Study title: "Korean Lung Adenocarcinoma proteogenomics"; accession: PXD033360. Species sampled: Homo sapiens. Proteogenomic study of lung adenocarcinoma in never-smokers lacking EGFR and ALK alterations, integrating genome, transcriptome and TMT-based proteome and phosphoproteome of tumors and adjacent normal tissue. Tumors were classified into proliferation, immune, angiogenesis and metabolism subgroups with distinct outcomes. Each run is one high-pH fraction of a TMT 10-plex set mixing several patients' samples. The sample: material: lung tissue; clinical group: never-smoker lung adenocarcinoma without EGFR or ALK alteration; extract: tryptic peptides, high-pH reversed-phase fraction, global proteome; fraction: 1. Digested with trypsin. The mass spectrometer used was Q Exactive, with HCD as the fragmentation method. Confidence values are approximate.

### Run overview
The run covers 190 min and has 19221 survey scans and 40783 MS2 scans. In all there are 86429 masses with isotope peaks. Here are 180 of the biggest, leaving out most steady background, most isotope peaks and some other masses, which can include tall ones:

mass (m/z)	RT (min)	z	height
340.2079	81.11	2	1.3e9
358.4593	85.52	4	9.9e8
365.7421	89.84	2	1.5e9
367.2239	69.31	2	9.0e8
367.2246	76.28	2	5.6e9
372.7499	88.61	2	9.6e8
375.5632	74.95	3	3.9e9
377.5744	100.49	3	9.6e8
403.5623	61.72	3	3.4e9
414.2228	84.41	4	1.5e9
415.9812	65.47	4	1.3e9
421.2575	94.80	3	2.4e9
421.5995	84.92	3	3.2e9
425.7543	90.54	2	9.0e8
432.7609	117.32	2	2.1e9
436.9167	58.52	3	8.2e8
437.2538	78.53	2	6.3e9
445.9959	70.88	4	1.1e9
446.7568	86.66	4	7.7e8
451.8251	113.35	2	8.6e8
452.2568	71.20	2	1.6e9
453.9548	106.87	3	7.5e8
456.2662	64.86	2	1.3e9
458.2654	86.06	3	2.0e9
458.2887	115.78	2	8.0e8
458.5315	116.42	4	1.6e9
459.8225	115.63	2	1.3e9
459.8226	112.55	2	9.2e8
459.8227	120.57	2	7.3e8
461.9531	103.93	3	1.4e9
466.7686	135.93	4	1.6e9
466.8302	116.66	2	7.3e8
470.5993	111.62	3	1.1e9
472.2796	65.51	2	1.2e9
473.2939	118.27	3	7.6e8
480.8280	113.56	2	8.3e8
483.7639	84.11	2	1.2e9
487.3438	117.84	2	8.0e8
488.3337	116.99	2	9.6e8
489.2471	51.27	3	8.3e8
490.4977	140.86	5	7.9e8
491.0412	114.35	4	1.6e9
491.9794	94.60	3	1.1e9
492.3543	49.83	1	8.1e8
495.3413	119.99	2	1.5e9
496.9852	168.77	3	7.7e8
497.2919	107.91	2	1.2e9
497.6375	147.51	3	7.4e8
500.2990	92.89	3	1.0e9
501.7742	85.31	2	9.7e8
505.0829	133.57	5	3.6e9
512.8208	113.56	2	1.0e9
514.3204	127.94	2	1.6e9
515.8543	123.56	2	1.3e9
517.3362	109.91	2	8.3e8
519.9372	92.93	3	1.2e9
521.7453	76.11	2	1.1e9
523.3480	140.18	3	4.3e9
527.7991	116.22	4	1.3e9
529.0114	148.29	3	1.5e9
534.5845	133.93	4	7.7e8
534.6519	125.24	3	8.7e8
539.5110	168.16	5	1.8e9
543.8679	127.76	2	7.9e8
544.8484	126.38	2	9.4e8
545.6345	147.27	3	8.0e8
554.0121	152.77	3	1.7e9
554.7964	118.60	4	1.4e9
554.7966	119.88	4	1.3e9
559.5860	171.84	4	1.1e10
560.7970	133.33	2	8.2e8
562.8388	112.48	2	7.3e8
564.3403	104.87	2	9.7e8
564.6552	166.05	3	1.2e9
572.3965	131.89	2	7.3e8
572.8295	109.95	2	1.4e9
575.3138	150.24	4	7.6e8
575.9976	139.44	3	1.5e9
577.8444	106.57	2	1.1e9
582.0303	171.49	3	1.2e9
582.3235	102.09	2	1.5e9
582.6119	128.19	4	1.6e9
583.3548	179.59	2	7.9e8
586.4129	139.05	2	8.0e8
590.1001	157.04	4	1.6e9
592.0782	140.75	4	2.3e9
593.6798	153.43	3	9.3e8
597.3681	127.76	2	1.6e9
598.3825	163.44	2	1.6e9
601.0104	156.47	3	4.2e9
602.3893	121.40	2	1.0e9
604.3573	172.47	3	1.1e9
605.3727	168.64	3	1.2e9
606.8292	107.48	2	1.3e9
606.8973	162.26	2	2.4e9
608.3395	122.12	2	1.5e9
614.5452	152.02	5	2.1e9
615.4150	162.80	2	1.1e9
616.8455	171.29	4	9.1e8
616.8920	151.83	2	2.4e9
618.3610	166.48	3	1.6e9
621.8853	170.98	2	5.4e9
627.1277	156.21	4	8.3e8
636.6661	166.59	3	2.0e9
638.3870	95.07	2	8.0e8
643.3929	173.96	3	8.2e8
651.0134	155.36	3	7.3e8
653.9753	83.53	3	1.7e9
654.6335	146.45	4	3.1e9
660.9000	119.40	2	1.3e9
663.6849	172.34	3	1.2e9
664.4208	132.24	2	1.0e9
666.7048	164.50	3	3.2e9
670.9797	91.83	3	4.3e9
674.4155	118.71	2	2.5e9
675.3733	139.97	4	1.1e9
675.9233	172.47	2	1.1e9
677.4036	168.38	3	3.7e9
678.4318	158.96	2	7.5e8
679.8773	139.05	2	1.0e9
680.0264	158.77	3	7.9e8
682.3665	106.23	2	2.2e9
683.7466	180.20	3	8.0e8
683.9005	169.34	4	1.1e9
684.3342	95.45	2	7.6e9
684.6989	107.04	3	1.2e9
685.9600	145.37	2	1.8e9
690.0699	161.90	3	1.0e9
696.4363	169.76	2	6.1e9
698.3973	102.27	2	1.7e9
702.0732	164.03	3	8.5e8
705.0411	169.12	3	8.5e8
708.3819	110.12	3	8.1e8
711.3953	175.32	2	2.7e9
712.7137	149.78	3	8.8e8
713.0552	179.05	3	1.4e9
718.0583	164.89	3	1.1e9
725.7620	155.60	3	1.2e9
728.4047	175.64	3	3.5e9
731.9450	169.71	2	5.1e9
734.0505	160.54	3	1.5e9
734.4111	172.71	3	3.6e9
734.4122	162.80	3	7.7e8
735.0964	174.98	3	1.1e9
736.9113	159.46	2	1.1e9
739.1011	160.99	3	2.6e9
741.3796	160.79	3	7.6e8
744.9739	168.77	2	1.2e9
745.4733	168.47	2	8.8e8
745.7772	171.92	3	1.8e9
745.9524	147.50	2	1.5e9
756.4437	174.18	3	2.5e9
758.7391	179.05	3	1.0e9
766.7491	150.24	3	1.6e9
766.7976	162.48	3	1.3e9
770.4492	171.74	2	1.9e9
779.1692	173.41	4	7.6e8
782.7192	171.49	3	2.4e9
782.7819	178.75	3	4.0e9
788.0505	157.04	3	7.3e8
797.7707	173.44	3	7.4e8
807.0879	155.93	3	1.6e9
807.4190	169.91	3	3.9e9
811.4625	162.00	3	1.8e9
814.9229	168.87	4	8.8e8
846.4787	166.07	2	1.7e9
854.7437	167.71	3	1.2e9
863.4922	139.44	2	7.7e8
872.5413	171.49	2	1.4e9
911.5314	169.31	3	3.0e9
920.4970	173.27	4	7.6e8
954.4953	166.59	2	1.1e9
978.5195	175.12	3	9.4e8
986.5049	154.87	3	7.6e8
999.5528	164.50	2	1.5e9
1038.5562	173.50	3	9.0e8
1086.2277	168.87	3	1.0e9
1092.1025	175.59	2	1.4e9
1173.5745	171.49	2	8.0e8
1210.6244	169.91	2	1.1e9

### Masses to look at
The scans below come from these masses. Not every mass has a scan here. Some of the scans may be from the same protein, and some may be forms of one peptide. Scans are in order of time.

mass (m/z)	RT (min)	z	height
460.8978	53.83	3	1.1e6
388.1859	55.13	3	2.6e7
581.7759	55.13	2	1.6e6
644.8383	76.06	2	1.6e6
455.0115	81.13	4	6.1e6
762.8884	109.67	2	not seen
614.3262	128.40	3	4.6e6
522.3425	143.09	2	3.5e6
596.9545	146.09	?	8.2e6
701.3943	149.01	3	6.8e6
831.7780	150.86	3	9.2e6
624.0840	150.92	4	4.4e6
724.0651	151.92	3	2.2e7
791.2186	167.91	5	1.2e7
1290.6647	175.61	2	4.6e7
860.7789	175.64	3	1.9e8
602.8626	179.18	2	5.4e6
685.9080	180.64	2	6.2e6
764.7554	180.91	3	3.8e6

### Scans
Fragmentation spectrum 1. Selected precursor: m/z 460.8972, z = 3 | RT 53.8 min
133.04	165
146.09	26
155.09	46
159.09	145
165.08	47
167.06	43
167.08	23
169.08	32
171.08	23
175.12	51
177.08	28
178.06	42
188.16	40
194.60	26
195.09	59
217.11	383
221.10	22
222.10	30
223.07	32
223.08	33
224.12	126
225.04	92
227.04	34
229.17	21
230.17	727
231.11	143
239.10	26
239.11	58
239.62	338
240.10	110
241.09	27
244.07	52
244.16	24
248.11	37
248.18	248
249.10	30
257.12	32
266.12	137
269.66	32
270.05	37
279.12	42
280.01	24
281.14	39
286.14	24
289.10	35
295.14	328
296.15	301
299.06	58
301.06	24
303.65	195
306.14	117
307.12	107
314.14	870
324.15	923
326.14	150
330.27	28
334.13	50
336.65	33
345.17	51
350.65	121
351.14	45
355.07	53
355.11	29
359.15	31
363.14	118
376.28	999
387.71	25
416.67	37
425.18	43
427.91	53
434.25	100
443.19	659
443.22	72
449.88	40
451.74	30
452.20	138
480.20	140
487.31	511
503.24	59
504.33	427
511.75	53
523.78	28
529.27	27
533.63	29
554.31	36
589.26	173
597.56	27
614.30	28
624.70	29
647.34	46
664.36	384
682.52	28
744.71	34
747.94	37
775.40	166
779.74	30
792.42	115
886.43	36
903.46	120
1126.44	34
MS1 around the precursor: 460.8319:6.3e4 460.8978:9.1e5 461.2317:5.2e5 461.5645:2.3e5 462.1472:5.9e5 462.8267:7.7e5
Putative IDs:
1. HWHQQC(cam)QK(tmt), 0.99
Source protein: 2'-5'-oligoadenylate synthase 2 (OAS2, P29728)
Explained peaks: 376.28 -> y1; 504.33 -> y2; 664.36 -> y3; 792.42 -> y4; 529.27 -> y6 2+; 324.15 -> b2; 231.11 -> b3 2+; 589.26 -> b4; 295.14 -> b4 2+; 487.31 -> y2-NH3; 244.16 -> y2-NH3 2+; 647.34 -> y3-NH3; 775.40 -> y4-NH3; 903.46 -> y5-NH3; 306.14 -> b2-H2O; 443.19 -> b3-H2O; 222.10 -> b3-H2O 2+; 350.65 -> b5-NH3 2+; 296.15 -> a2; 257.12 -> int. QQ; 266.12 -> int. HQ; 289.10 -> int. QC(cam); 452.20 -> int. WHQ; 133.04 -> immonium C(cam); 159.09 -> immonium W; 230.17 -> intact tag

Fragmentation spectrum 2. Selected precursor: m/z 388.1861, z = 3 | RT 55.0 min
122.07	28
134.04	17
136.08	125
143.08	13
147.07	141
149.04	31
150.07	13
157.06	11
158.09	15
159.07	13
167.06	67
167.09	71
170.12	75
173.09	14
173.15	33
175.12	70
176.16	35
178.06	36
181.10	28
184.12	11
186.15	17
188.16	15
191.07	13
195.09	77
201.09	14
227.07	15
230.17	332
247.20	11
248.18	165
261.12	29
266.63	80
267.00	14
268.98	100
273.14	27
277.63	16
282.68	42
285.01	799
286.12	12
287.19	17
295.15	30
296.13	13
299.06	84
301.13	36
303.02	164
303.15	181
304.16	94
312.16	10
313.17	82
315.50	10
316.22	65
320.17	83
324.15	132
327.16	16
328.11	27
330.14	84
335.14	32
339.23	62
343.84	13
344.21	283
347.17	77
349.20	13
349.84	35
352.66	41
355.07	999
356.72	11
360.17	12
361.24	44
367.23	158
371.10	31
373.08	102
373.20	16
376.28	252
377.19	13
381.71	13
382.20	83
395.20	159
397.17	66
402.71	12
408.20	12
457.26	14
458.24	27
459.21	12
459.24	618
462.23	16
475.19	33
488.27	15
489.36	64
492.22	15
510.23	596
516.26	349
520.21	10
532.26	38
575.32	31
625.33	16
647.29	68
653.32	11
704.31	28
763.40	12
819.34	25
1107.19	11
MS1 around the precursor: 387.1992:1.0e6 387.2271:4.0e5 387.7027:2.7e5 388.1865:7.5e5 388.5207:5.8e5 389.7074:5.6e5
Putative IDs:
1. (tmt)-NDGHYRGD, 0.99
Source protein: Transgelin (TAGLN, Q01995)
Explained peaks: 134.04 -> y1; 191.07 -> y2; 347.17 -> y3; 510.23 -> y4; 647.29 -> y5; 324.15 -> y5 2+; 704.31 -> y6; 352.66 -> y6 2+; 819.34 -> y7; 344.21 -> b1; 459.24 -> b2; 516.26 -> b3; 653.32 -> b4; 327.16 -> b4 2+; 330.14 -> y3-NH3; 492.22 -> y4-H2O; 316.22 -> a1; 488.27 -> a3; 625.33 -> a4; 377.19 -> int. YRG; 136.08 -> immonium Y; 230.17 -> intact tag

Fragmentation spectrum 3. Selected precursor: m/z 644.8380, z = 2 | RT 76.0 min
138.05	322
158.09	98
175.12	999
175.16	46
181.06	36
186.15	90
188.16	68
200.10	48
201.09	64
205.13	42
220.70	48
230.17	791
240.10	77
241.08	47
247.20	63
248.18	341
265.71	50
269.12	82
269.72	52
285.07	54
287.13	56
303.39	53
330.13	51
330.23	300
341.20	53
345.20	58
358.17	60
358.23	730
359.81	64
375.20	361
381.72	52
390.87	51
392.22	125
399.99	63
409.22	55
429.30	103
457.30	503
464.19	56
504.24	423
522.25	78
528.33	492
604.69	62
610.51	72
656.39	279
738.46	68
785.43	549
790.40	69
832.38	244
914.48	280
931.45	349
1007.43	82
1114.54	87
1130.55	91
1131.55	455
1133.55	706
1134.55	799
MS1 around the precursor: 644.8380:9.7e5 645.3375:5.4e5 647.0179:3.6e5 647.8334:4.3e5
Putative IDs:
1. (tmt)-QVAQQ(deam)EAER, 0.99
Source protein: Prohibitin 1 (PHB1, P35232)
Explained peaks: 175.12 -> y1; 375.20 -> y3; 504.24 -> y4; 832.38 -> y7; 931.45 -> y8; 358.23 -> b1; 457.30 -> b2; 528.33 -> b3; 656.39 -> b4; 785.43 -> b5; 914.48 -> b6; 158.09 -> y1-NH3; 287.13 -> y2-NH3; 358.17 -> y3-NH3; 330.23 -> a1; 429.30 -> a2; 200.10 -> int. AQ; 201.09 -> int. EA; 330.13 -> int. Q(deam)EA; 230.17 -> intact tag

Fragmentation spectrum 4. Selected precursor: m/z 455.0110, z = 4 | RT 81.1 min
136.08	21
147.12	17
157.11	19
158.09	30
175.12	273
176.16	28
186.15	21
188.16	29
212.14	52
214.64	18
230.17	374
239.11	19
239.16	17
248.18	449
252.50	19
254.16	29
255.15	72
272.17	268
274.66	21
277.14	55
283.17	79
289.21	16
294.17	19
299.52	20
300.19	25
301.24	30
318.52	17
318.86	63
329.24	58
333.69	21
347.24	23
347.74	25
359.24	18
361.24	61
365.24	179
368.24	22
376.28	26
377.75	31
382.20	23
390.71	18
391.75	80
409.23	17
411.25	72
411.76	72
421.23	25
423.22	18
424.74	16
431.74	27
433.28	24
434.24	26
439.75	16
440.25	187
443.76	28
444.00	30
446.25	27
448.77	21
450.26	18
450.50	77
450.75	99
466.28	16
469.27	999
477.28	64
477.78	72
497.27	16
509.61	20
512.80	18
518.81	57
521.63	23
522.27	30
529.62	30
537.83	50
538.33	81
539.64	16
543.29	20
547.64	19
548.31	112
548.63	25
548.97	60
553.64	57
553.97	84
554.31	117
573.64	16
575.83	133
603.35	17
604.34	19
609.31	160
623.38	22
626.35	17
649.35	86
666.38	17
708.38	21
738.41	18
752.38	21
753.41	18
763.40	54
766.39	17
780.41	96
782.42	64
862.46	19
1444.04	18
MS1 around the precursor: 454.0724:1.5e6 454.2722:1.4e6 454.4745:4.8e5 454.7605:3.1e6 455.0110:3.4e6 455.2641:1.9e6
Putative IDs:
1. (tmt)-ARVYTDVNTHRPR at M+3, 0.90
Source protein: Casein kinase II subunit alpha (CSNK2A1, P68400) (or a close relative)
Explained peaks: 175.12 -> y1; 272.17 -> y2; 214.64 -> y3 2+; 283.17 -> y4 2+; 666.38 -> y5; 333.69 -> y5 2+; 390.71 -> y6 2+; 440.25 -> y7 2+; 157.11 -> y1-H2O; 158.09 -> y1-NH3; 254.16 -> y2-H2O; 255.15 -> y2-NH3; 411.25 -> y3-NH3; 548.31 -> y4-NH3; 274.66 -> y4-NH3 2+; 649.35 -> y5-NH3; 763.40 -> y6-NH3; 382.20 -> y6-NH3 2+; 862.46 -> y7-NH3; 431.74 -> y7-NH3 2+; 136.08 -> immonium Y; 230.17 -> intact tag

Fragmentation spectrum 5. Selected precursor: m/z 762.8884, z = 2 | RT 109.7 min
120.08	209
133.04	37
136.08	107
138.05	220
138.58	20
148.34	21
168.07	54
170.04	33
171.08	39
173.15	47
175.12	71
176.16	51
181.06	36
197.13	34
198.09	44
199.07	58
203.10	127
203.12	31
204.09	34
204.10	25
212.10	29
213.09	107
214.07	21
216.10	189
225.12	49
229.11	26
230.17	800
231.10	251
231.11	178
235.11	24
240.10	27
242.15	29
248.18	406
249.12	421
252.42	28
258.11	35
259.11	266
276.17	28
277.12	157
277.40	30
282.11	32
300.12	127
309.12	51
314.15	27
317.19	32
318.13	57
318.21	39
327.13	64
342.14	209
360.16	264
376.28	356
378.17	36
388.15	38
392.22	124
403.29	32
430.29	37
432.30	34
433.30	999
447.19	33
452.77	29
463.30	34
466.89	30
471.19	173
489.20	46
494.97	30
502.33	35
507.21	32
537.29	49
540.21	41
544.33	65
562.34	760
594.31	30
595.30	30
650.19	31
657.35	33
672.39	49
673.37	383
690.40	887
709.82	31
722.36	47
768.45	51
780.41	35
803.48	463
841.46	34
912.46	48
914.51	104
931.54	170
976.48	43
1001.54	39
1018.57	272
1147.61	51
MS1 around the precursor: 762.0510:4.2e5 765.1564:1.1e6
Putative IDs:
1. EFTESQLQEGK(tmt), 0.99
Source protein: Transgelin (TAGLN, Q01995)
Explained peaks: 376.28 -> y1; 433.30 -> y2; 562.34 -> y3; 690.40 -> y4; 803.48 -> y5; 931.54 -> y6; 1018.57 -> y7; 1147.61 -> y8; 277.12 -> b2; 378.17 -> b3; 507.21 -> b4; 544.33 -> y3-H2O; 672.39 -> y4-H2O; 673.37 -> y4-NH3; 914.51 -> y6-NH3; 1001.54 -> y7-NH3; 259.11 -> b2-H2O; 360.16 -> b3-H2O; 489.20 -> b4-H2O; 249.12 -> a2; 198.09 -> int. SQ-H2O; 203.10 -> int. TE-CO; 213.09 -> int. TE-H2O; 216.10 -> int. SQ; 231.10 -> int. TE; 240.10 -> int. QE-H2O; 242.15 -> int. QL; 258.11 -> int. QE; 300.12 -> int. TES-H2O; 318.13 -> int. TES; 120.08 -> immonium F; 230.17 -> intact tag

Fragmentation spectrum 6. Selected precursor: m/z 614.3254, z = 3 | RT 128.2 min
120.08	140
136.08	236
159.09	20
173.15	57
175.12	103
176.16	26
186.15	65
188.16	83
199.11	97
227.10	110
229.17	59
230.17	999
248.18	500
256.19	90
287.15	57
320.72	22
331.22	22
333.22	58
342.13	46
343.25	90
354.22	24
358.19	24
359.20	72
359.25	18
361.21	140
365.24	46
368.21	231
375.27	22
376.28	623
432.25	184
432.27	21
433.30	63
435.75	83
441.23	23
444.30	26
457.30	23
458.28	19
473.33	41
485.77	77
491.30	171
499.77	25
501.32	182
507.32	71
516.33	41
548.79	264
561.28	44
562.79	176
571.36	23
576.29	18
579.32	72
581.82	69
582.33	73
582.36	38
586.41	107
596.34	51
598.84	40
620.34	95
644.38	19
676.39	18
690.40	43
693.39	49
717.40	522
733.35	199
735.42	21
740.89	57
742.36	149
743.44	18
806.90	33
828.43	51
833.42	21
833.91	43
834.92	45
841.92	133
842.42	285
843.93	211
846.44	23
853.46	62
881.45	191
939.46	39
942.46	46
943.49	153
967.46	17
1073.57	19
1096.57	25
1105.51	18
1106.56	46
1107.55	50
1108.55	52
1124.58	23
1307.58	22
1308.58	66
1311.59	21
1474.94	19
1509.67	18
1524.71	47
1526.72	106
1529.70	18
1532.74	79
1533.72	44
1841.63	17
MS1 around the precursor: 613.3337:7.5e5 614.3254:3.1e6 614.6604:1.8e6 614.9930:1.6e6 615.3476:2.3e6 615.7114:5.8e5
Putative IDs:
1. (tmt)-MAFRYPEPEDK(tmt), 0.99
Source protein: NAD-dependent malic enzyme, mitochondrial (ME2, P23368)
Explained peaks: 376.28 -> y1; 491.30 -> y2; 620.34 -> y3; 717.40 -> y4; 359.20 -> y4 2+; 846.44 -> y5; 943.49 -> y6; 1106.56 -> y7; 740.89 -> y10 2+; 361.21 -> b1; 432.25 -> b2; 579.32 -> b3; 735.42 -> b4; 368.21 -> b4 2+; 1124.58 -> b7; 562.79 -> b7 2+; 733.35 -> b10 2+; 359.25 -> y1-NH3; 828.43 -> y5-H2O; 881.45 -> b5-NH3; 441.23 -> b5-NH3 2+; 1107.55 -> b7-NH3; 333.22 -> a1; 1096.57 -> a7; 342.13 -> int. PED; 120.08 -> immonium F; 136.08 -> immonium Y; 230.17 -> intact tag; 1108.55 -> b7-NH3 M+1

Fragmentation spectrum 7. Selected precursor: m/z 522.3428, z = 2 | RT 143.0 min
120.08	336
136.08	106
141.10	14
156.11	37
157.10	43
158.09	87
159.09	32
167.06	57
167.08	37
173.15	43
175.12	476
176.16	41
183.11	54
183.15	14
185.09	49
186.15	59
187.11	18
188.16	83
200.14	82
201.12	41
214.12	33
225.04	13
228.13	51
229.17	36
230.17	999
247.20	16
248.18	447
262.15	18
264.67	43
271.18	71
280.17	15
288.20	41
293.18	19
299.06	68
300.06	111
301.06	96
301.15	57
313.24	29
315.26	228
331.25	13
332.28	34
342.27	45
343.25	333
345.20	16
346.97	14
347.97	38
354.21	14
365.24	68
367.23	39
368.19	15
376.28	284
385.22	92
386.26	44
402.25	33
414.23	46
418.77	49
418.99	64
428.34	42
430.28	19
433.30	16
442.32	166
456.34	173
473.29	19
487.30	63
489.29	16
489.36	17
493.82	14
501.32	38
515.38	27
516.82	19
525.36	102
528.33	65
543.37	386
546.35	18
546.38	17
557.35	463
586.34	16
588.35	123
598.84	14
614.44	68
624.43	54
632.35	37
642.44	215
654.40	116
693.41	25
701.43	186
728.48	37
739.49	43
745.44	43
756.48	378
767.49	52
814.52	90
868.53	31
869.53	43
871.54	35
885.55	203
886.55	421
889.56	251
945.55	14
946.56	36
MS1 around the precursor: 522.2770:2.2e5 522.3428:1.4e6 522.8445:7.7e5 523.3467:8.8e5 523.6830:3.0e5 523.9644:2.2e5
Putative IDs:
1. (tmt)-LLSVNIR, 0.99
Source protein: Bifunctional glutamate/proline--tRNA ligase (EPRS1, P07814)
Explained peaks: 175.12 -> y1; 288.20 -> y2; 402.25 -> y3; 501.32 -> y4; 588.35 -> y5; 701.43 -> y6; 343.25 -> b1; 456.34 -> b2; 543.37 -> b3; 642.44 -> b4; 756.48 -> b5; 158.09 -> y1-NH3; 271.18 -> y2-NH3; 385.22 -> y3-NH3; 525.36 -> b3-H2O; 624.43 -> b4-H2O; 315.26 -> a1; 428.34 -> a2; 515.38 -> a3; 614.44 -> a4; 728.48 -> a5; 301.15 -> int. SVN; 414.23 -> int. LSVN; 230.17 -> intact tag

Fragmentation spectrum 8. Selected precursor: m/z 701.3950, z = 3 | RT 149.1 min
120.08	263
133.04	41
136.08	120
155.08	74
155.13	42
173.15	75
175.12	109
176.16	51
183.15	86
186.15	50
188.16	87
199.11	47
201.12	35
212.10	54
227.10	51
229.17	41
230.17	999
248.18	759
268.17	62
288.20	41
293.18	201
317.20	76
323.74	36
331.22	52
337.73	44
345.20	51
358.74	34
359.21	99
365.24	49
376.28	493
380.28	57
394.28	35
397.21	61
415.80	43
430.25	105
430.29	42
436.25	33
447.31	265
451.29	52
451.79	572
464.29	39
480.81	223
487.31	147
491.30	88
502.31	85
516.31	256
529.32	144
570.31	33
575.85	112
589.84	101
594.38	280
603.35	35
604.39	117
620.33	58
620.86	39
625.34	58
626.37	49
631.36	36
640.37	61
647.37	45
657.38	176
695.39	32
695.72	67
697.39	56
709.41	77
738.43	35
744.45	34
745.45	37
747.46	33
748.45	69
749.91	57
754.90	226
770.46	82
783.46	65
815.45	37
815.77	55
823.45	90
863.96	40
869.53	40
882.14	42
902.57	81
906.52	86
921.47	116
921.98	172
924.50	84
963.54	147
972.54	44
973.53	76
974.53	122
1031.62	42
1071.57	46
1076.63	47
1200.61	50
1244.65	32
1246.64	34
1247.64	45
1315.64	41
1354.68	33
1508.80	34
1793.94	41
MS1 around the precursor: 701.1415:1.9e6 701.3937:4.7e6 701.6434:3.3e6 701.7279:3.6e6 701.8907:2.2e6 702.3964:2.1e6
Putative IDs:
1. (tmt)-SK(tmt)LDEFTNDFAK(tmt), 0.99
Source protein: E3 ubiquitin-protein ligase RBBP6 (RBBP6, Q7Z6E9)
Explained peaks: 376.28 -> y1; 447.31 -> y2; 594.38 -> y3; 709.41 -> y4; 823.45 -> y5; 924.50 -> y6; 1071.57 -> y7; 1200.61 -> y8; 1315.64 -> y9; 317.20 -> b1; 337.73 -> b2 2+; 394.28 -> b3 2+; 902.57 -> b4; 451.79 -> b4 2+; 1031.62 -> b5; 516.31 -> b5 2+; 589.84 -> b6 2+; 640.37 -> b7 2+; 697.39 -> b8 2+; 1508.80 -> b9; 754.90 -> b9 2+; 863.96 -> b11 2+; 430.29 -> y2-NH3; 631.36 -> b7-H2O 2+; 695.39 -> precursor-H2O 3+; 695.72 -> precursor-NH3 3+; 120.08 -> immonium F; 230.17 -> intact tag

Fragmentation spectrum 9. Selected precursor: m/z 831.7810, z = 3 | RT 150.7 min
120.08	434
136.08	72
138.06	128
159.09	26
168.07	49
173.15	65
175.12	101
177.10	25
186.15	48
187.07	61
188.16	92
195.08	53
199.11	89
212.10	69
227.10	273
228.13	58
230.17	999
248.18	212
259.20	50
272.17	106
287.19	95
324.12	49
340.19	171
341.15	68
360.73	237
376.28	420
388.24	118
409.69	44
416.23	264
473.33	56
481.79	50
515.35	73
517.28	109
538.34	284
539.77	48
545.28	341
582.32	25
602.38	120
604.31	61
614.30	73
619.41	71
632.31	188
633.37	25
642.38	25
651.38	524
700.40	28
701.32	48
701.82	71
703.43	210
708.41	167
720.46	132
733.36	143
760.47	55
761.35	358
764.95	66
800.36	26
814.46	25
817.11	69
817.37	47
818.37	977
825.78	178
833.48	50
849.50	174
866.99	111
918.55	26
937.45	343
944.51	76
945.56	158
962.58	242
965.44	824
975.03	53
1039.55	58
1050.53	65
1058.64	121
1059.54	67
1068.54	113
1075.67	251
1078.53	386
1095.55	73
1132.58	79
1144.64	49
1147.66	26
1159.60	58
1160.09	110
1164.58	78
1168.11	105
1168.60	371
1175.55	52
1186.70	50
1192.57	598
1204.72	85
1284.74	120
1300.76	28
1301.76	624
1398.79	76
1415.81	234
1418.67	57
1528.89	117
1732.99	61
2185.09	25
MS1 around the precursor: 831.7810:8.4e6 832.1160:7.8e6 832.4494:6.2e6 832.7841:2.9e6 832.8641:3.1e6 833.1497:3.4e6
Putative IDs:
1. (tmt)-GEESEGFLNPELLETSRK(tmt), 0.99
Source protein: E3 ubiquitin-protein ligase RBBP6 (RBBP6, Q7Z6E9)
Explained peaks: 376.28 -> y1; 619.41 -> y3; 720.46 -> y4; 360.73 -> y4 2+; 849.50 -> y5; 962.58 -> y6; 481.79 -> y6 2+; 1075.67 -> y7; 538.34 -> y7 2+; 1204.72 -> y8; 1301.76 -> y9; 651.38 -> y9 2+; 1415.81 -> y10; 708.41 -> y10 2+; 1528.89 -> y11; 764.95 -> y11 2+; 1732.99 -> y13; 866.99 -> y13 2+; 975.03 -> y15 2+; 1039.55 -> y16 2+; 287.19 -> b1; 416.23 -> b2; 545.28 -> b3; 632.31 -> b4; 761.35 -> b5; 818.37 -> b6; 965.44 -> b7; 1078.53 -> b8; 1192.57 -> b9; 1418.67 -> b11; 1059.54 -> b17 2+; 515.35 -> y2-NH3; 602.38 -> y3-NH3; 703.43 -> y4-NH3; 945.56 -> y6-NH3; 1058.64 -> y7-NH3; 1186.70 -> y8-H2O; 1284.74 -> y9-NH3; 642.38 -> y9-H2O 2+; 1398.79 -> y10-NH3; 1095.55 -> y17-NH3 2+; 614.30 -> b4-H2O; 800.36 -> b6-H2O; 1175.55 -> b9-NH3; 1050.53 -> b17-H2O 2+; 259.20 -> a1; 388.24 -> a2; 517.28 -> a3; 604.31 -> a4; 733.36 -> a5; 937.45 -> a7; 1164.58 -> a9; 825.78 -> precursor-H2O 3+; 187.07 -> int. EG; 199.11 -> int. PE-CO; 212.10 -> int. NP; 227.10 -> int. PE; 228.13 -> int. LN; 340.19 -> int. PEL; 341.15 -> int. NPE; 582.32 -> int. PELLE; 120.08 -> immonium F; 230.17 -> intact tag

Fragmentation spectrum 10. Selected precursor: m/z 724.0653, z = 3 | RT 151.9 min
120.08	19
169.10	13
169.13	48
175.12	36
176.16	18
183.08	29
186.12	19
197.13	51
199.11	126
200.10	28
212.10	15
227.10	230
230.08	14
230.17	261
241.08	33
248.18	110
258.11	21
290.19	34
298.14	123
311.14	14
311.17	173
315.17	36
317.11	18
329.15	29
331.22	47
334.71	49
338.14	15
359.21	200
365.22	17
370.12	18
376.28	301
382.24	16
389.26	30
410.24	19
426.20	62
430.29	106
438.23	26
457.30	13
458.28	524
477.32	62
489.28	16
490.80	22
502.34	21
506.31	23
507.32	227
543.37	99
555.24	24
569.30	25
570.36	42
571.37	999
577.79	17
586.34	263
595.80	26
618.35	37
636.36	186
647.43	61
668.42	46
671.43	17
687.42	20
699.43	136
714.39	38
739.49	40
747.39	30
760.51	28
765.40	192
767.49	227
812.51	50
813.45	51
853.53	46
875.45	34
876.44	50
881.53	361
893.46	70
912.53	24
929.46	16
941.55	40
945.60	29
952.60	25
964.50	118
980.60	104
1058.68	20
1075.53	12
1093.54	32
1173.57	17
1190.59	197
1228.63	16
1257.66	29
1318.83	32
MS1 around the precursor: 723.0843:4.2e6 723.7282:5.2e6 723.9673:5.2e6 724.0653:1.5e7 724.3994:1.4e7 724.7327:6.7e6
Putative IDs:
1. (tmt)-EVIPVNVPEAQEEMK(tmt), 0.99
Source protein: Bifunctional glutamate/proline--tRNA ligase (EPRS1, P07814)
Explained peaks: 376.28 -> y1; 507.32 -> y2; 636.36 -> y3; 765.40 -> y4; 893.46 -> y5; 964.50 -> y6; 1093.54 -> y7; 1190.59 -> y8; 595.80 -> y8 2+; 359.21 -> b1; 458.28 -> b2; 571.37 -> b3; 668.42 -> b4; 767.49 -> b5; 881.53 -> b6; 980.60 -> b7; 618.35 -> y3-H2O; 747.39 -> y4-H2O; 875.45 -> y5-H2O; 876.44 -> y5-NH3; 438.23 -> y5-H2O 2+; 1075.53 -> y7-H2O; 1173.57 -> y8-NH3; 331.22 -> a1; 430.29 -> a2; 543.37 -> a3; 739.49 -> a5; 853.53 -> a6; 952.60 -> a7; 169.13 -> int. PV-CO; 197.13 -> int. PV; 199.11 -> int. PE-CO; 200.10 -> int. AQ; 227.10 -> int. PE; 258.11 -> int. QE; 298.14 -> int. PEA; 311.14 -> int. EAQ-H2O; 311.17 -> int. PVN; 329.15 -> int. EAQ; 410.24 -> int. PVNV; 426.20 -> int. PEAQ; 555.24 -> int. PEAQE; 230.17 -> intact tag

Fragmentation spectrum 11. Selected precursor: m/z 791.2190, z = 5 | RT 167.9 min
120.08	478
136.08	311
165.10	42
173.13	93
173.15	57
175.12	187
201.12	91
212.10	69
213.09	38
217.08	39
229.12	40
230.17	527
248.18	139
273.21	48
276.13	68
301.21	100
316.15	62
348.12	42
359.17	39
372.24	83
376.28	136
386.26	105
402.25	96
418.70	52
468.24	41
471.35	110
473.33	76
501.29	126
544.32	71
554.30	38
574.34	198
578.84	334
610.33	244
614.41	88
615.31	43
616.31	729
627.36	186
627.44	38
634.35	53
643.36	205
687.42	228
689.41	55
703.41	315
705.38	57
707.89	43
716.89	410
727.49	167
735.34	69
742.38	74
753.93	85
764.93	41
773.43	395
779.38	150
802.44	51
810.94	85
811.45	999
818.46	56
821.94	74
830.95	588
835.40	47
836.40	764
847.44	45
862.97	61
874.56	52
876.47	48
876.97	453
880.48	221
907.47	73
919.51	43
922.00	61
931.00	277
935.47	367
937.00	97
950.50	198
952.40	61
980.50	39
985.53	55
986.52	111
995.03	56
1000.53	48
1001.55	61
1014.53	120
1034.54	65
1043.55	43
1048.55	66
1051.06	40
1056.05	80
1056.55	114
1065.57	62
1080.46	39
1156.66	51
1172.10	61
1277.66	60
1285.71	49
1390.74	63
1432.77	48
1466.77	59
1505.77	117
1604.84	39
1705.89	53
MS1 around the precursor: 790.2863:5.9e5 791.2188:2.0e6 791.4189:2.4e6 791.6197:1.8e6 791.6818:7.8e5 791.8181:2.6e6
Putative IDs:
1. (tmt)-AAEDYGVIK(tmt)TDMFQTVDLFEGK(tmt)DM(ox)AAVQR, 0.90
Source protein: Transgelin (TAGLN, Q01995)
Explained peaks: 175.12 -> y1; 402.25 -> y3; 544.32 -> y5; 301.21 -> b1; 372.24 -> b2; 501.29 -> b3; 616.31 -> b4; 779.38 -> b5; 836.40 -> b6; 935.47 -> b7; 1048.55 -> b8; 703.41 -> b9 2+; 753.93 -> b10 2+; 811.45 -> b11 2+; 876.97 -> b12 2+; 950.50 -> b13 2+; 1014.53 -> b14 2+; 1172.10 -> b17 2+; 627.36 -> y6-CH4SO; 742.38 -> y7-CH4SO; 1156.66 -> y9-CH4SO; 1285.71 -> y10-CH4SO; 1432.77 -> y11-CH4SO; 802.44 -> b11-H2O 2+; 1056.05 -> b15-H2O 2+; 1056.55 -> b15-NH3 2+; 273.21 -> a1; 907.47 -> a7; 173.13 -> int. TV-CO; 201.12 -> int. TV; 217.08 -> int. TD; 229.12 -> int. DL; 276.13 -> int. FQ; 316.15 -> int. TVD; 348.12 -> int. TDM; 471.35 -> int. IK(tmt); 574.34 -> int. K(tmt)TD; 627.44 -> int. GVIK(tmt); 687.42 -> int. IK(tmt)TD; 705.38 -> int. K(tmt)TDM; 120.08 -> immonium F; 136.08 -> immonium Y; 230.17 -> intact tag

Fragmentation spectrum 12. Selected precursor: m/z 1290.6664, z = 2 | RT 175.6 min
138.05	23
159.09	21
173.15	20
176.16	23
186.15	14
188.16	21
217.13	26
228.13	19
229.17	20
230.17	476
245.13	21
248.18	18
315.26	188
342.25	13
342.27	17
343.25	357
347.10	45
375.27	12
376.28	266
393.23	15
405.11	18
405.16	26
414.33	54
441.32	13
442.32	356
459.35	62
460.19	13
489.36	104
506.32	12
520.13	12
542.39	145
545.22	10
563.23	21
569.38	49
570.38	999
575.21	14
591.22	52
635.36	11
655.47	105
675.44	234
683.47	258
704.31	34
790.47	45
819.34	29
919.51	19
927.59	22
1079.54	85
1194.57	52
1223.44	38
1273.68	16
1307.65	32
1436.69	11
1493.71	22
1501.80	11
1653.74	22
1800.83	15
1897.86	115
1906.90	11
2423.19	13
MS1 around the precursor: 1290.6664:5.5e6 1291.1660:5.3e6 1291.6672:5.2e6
Putative IDs:
1. (tmt)-IVQIPFC(cam)GEIDC(cam)EDWIK(tmt), 0.99
Source protein: Bifunctional glutamate/proline--tRNA ligase (EPRS1, P07814)
Explained peaks: 376.28 -> y1; 489.36 -> y2; 675.44 -> y3; 790.47 -> y4; 919.51 -> y5; 1079.54 -> y6; 1194.57 -> y7; 1307.65 -> y8; 1436.69 -> y9; 1493.71 -> y10; 1653.74 -> y11; 1800.83 -> y12; 1897.86 -> y13; 343.25 -> b1; 442.32 -> b2; 570.38 -> b3; 683.47 -> b4; 927.59 -> b6; 1273.68 -> b9; 1501.80 -> b11; 315.26 -> a1; 414.33 -> a2; 542.39 -> a3; 655.47 -> a4; 217.13 -> int. PF-CO; 228.13 -> int. VQ; 245.13 -> int. PF; 347.10 -> int. C(cam)GE; 405.11 -> int. DC(cam)E; 405.16 -> int. PFC(cam); 460.19 -> int. C(cam)GEI; 520.13 -> int. DC(cam)ED; 591.22 -> int. PFC(cam)GE; 704.31 -> int. PFC(cam)GEI; 159.09 -> immonium W; 230.17 -> intact tag

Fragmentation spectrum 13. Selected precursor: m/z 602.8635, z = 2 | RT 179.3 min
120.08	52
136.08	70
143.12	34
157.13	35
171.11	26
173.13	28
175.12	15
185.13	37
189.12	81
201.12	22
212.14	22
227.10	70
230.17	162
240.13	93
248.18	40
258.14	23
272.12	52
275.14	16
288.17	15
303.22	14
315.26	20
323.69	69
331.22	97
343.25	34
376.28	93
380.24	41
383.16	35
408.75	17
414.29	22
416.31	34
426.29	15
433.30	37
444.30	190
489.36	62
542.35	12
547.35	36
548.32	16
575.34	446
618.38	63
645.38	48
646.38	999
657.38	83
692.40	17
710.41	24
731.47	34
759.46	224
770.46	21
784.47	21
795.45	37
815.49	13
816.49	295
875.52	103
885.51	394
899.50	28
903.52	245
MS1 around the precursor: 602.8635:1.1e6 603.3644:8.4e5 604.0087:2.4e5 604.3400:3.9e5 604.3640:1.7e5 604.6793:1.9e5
Putative IDs:
1. (tmt)-TLMALGSLAV, 0.99
Source protein: Transgelin (TAGLN, Q01995)
Explained peaks: 189.12 -> y2; 331.22 -> b1; 444.30 -> b2; 575.34 -> b3; 646.38 -> b4; 759.46 -> b5; 816.49 -> b6; 903.52 -> b7; 171.11 -> y2-H2O; 426.29 -> b2-H2O; 885.51 -> b7-H2O; 303.22 -> a1; 416.31 -> a2; 547.35 -> a3; 618.38 -> a4; 731.47 -> a5; 875.52 -> a7; 157.13 -> int. AL-CO; 173.13 -> int. SL-CO; 185.13 -> int. AL; 201.12 -> int. SL; 240.13 -> int. LGS-H2O; 258.14 -> int. LGS; 230.17 -> intact tag

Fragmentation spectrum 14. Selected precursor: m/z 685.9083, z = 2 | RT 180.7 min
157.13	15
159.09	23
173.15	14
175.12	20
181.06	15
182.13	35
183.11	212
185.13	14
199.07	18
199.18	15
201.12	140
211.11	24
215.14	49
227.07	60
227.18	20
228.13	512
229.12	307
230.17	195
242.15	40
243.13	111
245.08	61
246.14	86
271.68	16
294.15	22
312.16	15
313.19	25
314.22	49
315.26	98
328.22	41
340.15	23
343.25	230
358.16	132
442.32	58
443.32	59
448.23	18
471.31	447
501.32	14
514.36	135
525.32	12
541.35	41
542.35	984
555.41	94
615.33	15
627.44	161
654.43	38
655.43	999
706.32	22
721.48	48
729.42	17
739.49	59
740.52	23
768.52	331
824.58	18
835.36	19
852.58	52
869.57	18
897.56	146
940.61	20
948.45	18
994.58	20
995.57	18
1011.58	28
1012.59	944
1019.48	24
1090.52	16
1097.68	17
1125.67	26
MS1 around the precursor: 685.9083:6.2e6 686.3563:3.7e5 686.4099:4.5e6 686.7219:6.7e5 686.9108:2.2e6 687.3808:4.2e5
Putative IDs:
1. (tmt)-LQAILEDIQV, 0.99
Source protein: Bifunctional glutamate/proline--tRNA ligase (EPRS1, P07814)
Explained peaks: 246.14 -> y2; 343.25 -> b1; 471.31 -> b2; 542.35 -> b3; 655.43 -> b4; 768.52 -> b5; 897.56 -> b6; 1012.59 -> b7; 1125.67 -> b8; 228.13 -> y2-H2O; 229.12 -> y2-NH3; 525.32 -> b3-NH3; 994.58 -> b7-H2O; 995.57 -> b7-NH3; 315.26 -> a1; 443.32 -> a2; 514.36 -> a3; 627.44 -> a4; 740.52 -> a5; 869.57 -> a6; 1097.68 -> a8; 157.13 -> int. AI-CO; 185.13 -> int. AI; 199.18 -> int. IL-CO; 215.14 -> int. LE-CO; 227.07 -> int. ED-H2O; 227.18 -> int. IL; 242.15 -> int. IQ; 243.13 -> int. LE; 245.08 -> int. ED; 313.19 -> int. QAI; 340.15 -> int. LED-H2O; 358.16 -> int. LED; 230.17 -> intact tag

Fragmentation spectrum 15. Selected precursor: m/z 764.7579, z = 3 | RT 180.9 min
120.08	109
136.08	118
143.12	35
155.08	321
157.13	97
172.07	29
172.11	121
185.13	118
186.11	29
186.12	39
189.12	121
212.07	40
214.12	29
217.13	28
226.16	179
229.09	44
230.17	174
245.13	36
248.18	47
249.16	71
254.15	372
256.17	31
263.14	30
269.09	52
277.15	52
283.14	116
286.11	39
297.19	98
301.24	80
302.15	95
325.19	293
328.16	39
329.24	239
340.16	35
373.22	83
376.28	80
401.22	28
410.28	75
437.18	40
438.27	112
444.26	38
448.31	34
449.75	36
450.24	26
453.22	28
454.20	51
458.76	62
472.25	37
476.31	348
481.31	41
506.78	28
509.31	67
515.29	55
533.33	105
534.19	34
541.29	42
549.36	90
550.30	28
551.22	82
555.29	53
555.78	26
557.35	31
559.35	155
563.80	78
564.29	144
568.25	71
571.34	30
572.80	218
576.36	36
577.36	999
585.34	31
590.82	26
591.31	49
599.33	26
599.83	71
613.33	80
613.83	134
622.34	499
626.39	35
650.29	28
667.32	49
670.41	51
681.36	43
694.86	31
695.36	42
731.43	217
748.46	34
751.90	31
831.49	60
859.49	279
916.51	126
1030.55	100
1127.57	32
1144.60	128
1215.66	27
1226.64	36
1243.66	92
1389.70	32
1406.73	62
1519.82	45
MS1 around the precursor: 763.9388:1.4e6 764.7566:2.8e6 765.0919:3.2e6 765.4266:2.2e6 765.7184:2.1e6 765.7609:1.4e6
Putative IDs:
1. (tmt)-VFTPGQGNNVYIFPGVALAV, 0.99
Source protein: NAD-dependent malic enzyme, mitochondrial (ME2, P23368)
Explained peaks: 189.12 -> y2; 626.39 -> y7; 329.24 -> b1; 476.31 -> b2; 577.36 -> b3; 731.43 -> b5; 859.49 -> b6; 916.51 -> b7; 1030.55 -> b8; 1144.60 -> b9; 1243.66 -> b10; 1406.73 -> b11; 1519.82 -> b12; 559.35 -> b3-H2O; 1127.57 -> b9-NH3; 1226.64 -> b10-NH3; 1389.70 -> b11-NH3; 301.24 -> a1; 448.31 -> a2; 549.36 -> a3; 831.49 -> a6; 1215.66 -> a10; 254.15 -> int. PGV; 256.17 -> int. ALA; 283.14 -> int. PGQ; 286.11 -> int. GNN; 302.15 -> int. FPG; 325.19 -> int. PGVA; 328.16 -> int. NNV; 340.16 -> int. PGQG; 401.22 -> int. FPGV; 438.27 -> int. PGVAL; 454.20 -> int. PGQGN; 509.31 -> int. PGVALA; 568.25 -> int. PGQGNN; 120.08 -> immonium F; 136.08 -> immonium Y; 230.17 -> intact tag

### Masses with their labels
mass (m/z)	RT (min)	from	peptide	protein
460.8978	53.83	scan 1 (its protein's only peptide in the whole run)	HWHQQC(cam)QK(tmt)	OAS2 (rests on one peptide)
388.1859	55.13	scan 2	(tmt)-NDGHYRGD	TAGLN
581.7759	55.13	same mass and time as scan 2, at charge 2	(tmt)-NDGHYRGD	TAGLN
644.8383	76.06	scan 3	(tmt)-QVAQQ(deam)EAER	PHB1
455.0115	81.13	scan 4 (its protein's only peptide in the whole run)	(tmt)-ARVYTDVNTHRPR at M+3	CSNK2A1 (or a close relative) (rests on one peptide)
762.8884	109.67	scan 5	EFTESQLQEGK(tmt)	TAGLN
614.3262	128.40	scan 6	(tmt)-MAFRYPEPEDK(tmt)	ME2
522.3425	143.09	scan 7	(tmt)-LLSVNIR	EPRS1
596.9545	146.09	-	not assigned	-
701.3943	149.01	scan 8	(tmt)-SK(tmt)LDEFTNDFAK(tmt)	RBBP6
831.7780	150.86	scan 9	(tmt)-GEESEGFLNPELLETSRK(tmt)	RBBP6
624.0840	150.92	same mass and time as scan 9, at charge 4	(tmt)-GEESEGFLNPELLETSRK(tmt)	RBBP6
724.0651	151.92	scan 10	(tmt)-EVIPVNVPEAQEEMK(tmt)	EPRS1
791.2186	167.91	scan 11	(tmt)-AAEDYGVIK(tmt)TDMFQTVDLFEGK(tmt)DM(ox)AAVQR	TAGLN
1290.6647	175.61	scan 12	(tmt)-IVQIPFC(cam)GEIDC(cam)EDWIK(tmt)	EPRS1
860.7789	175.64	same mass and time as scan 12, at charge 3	(tmt)-IVQIPFC(cam)GEIDC(cam)EDWIK(tmt)	EPRS1
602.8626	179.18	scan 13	(tmt)-TLMALGSLAV	TAGLN
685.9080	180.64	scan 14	(tmt)-LQAILEDIQV	EPRS1
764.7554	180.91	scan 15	(tmt)-VFTPGQGNNVYIFPGVALAV	ME2

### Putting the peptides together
- Scans 2, 5, 11 and 13: 4 peptides of Transgelin (TAGLN, Q01995). These scans cover residues 100-138, 141-148 and 162-172 of its 201 residues.
- Scans 6 and 15: 2 peptides of NAD-dependent malic enzyme, mitochondrial (ME2, P23368). These scans cover residues 459-478 and 539-549 of its 584 residues.
- Scans 7, 10, 12 and 14: 4 peptides of Bifunctional glutamate/proline--tRNA ligase (EPRS1, P07814). These scans cover residues 514-528, 1334-1340, 1401-1410 and 1442-1458 of its 1512 residues.
- Scans 8 and 9: 2 peptides of E3 ubiquitin-protein ligase RBBP6 (RBBP6, Q7Z6E9). These scans cover residues 656-667 and 942-959 of its 1792 residues.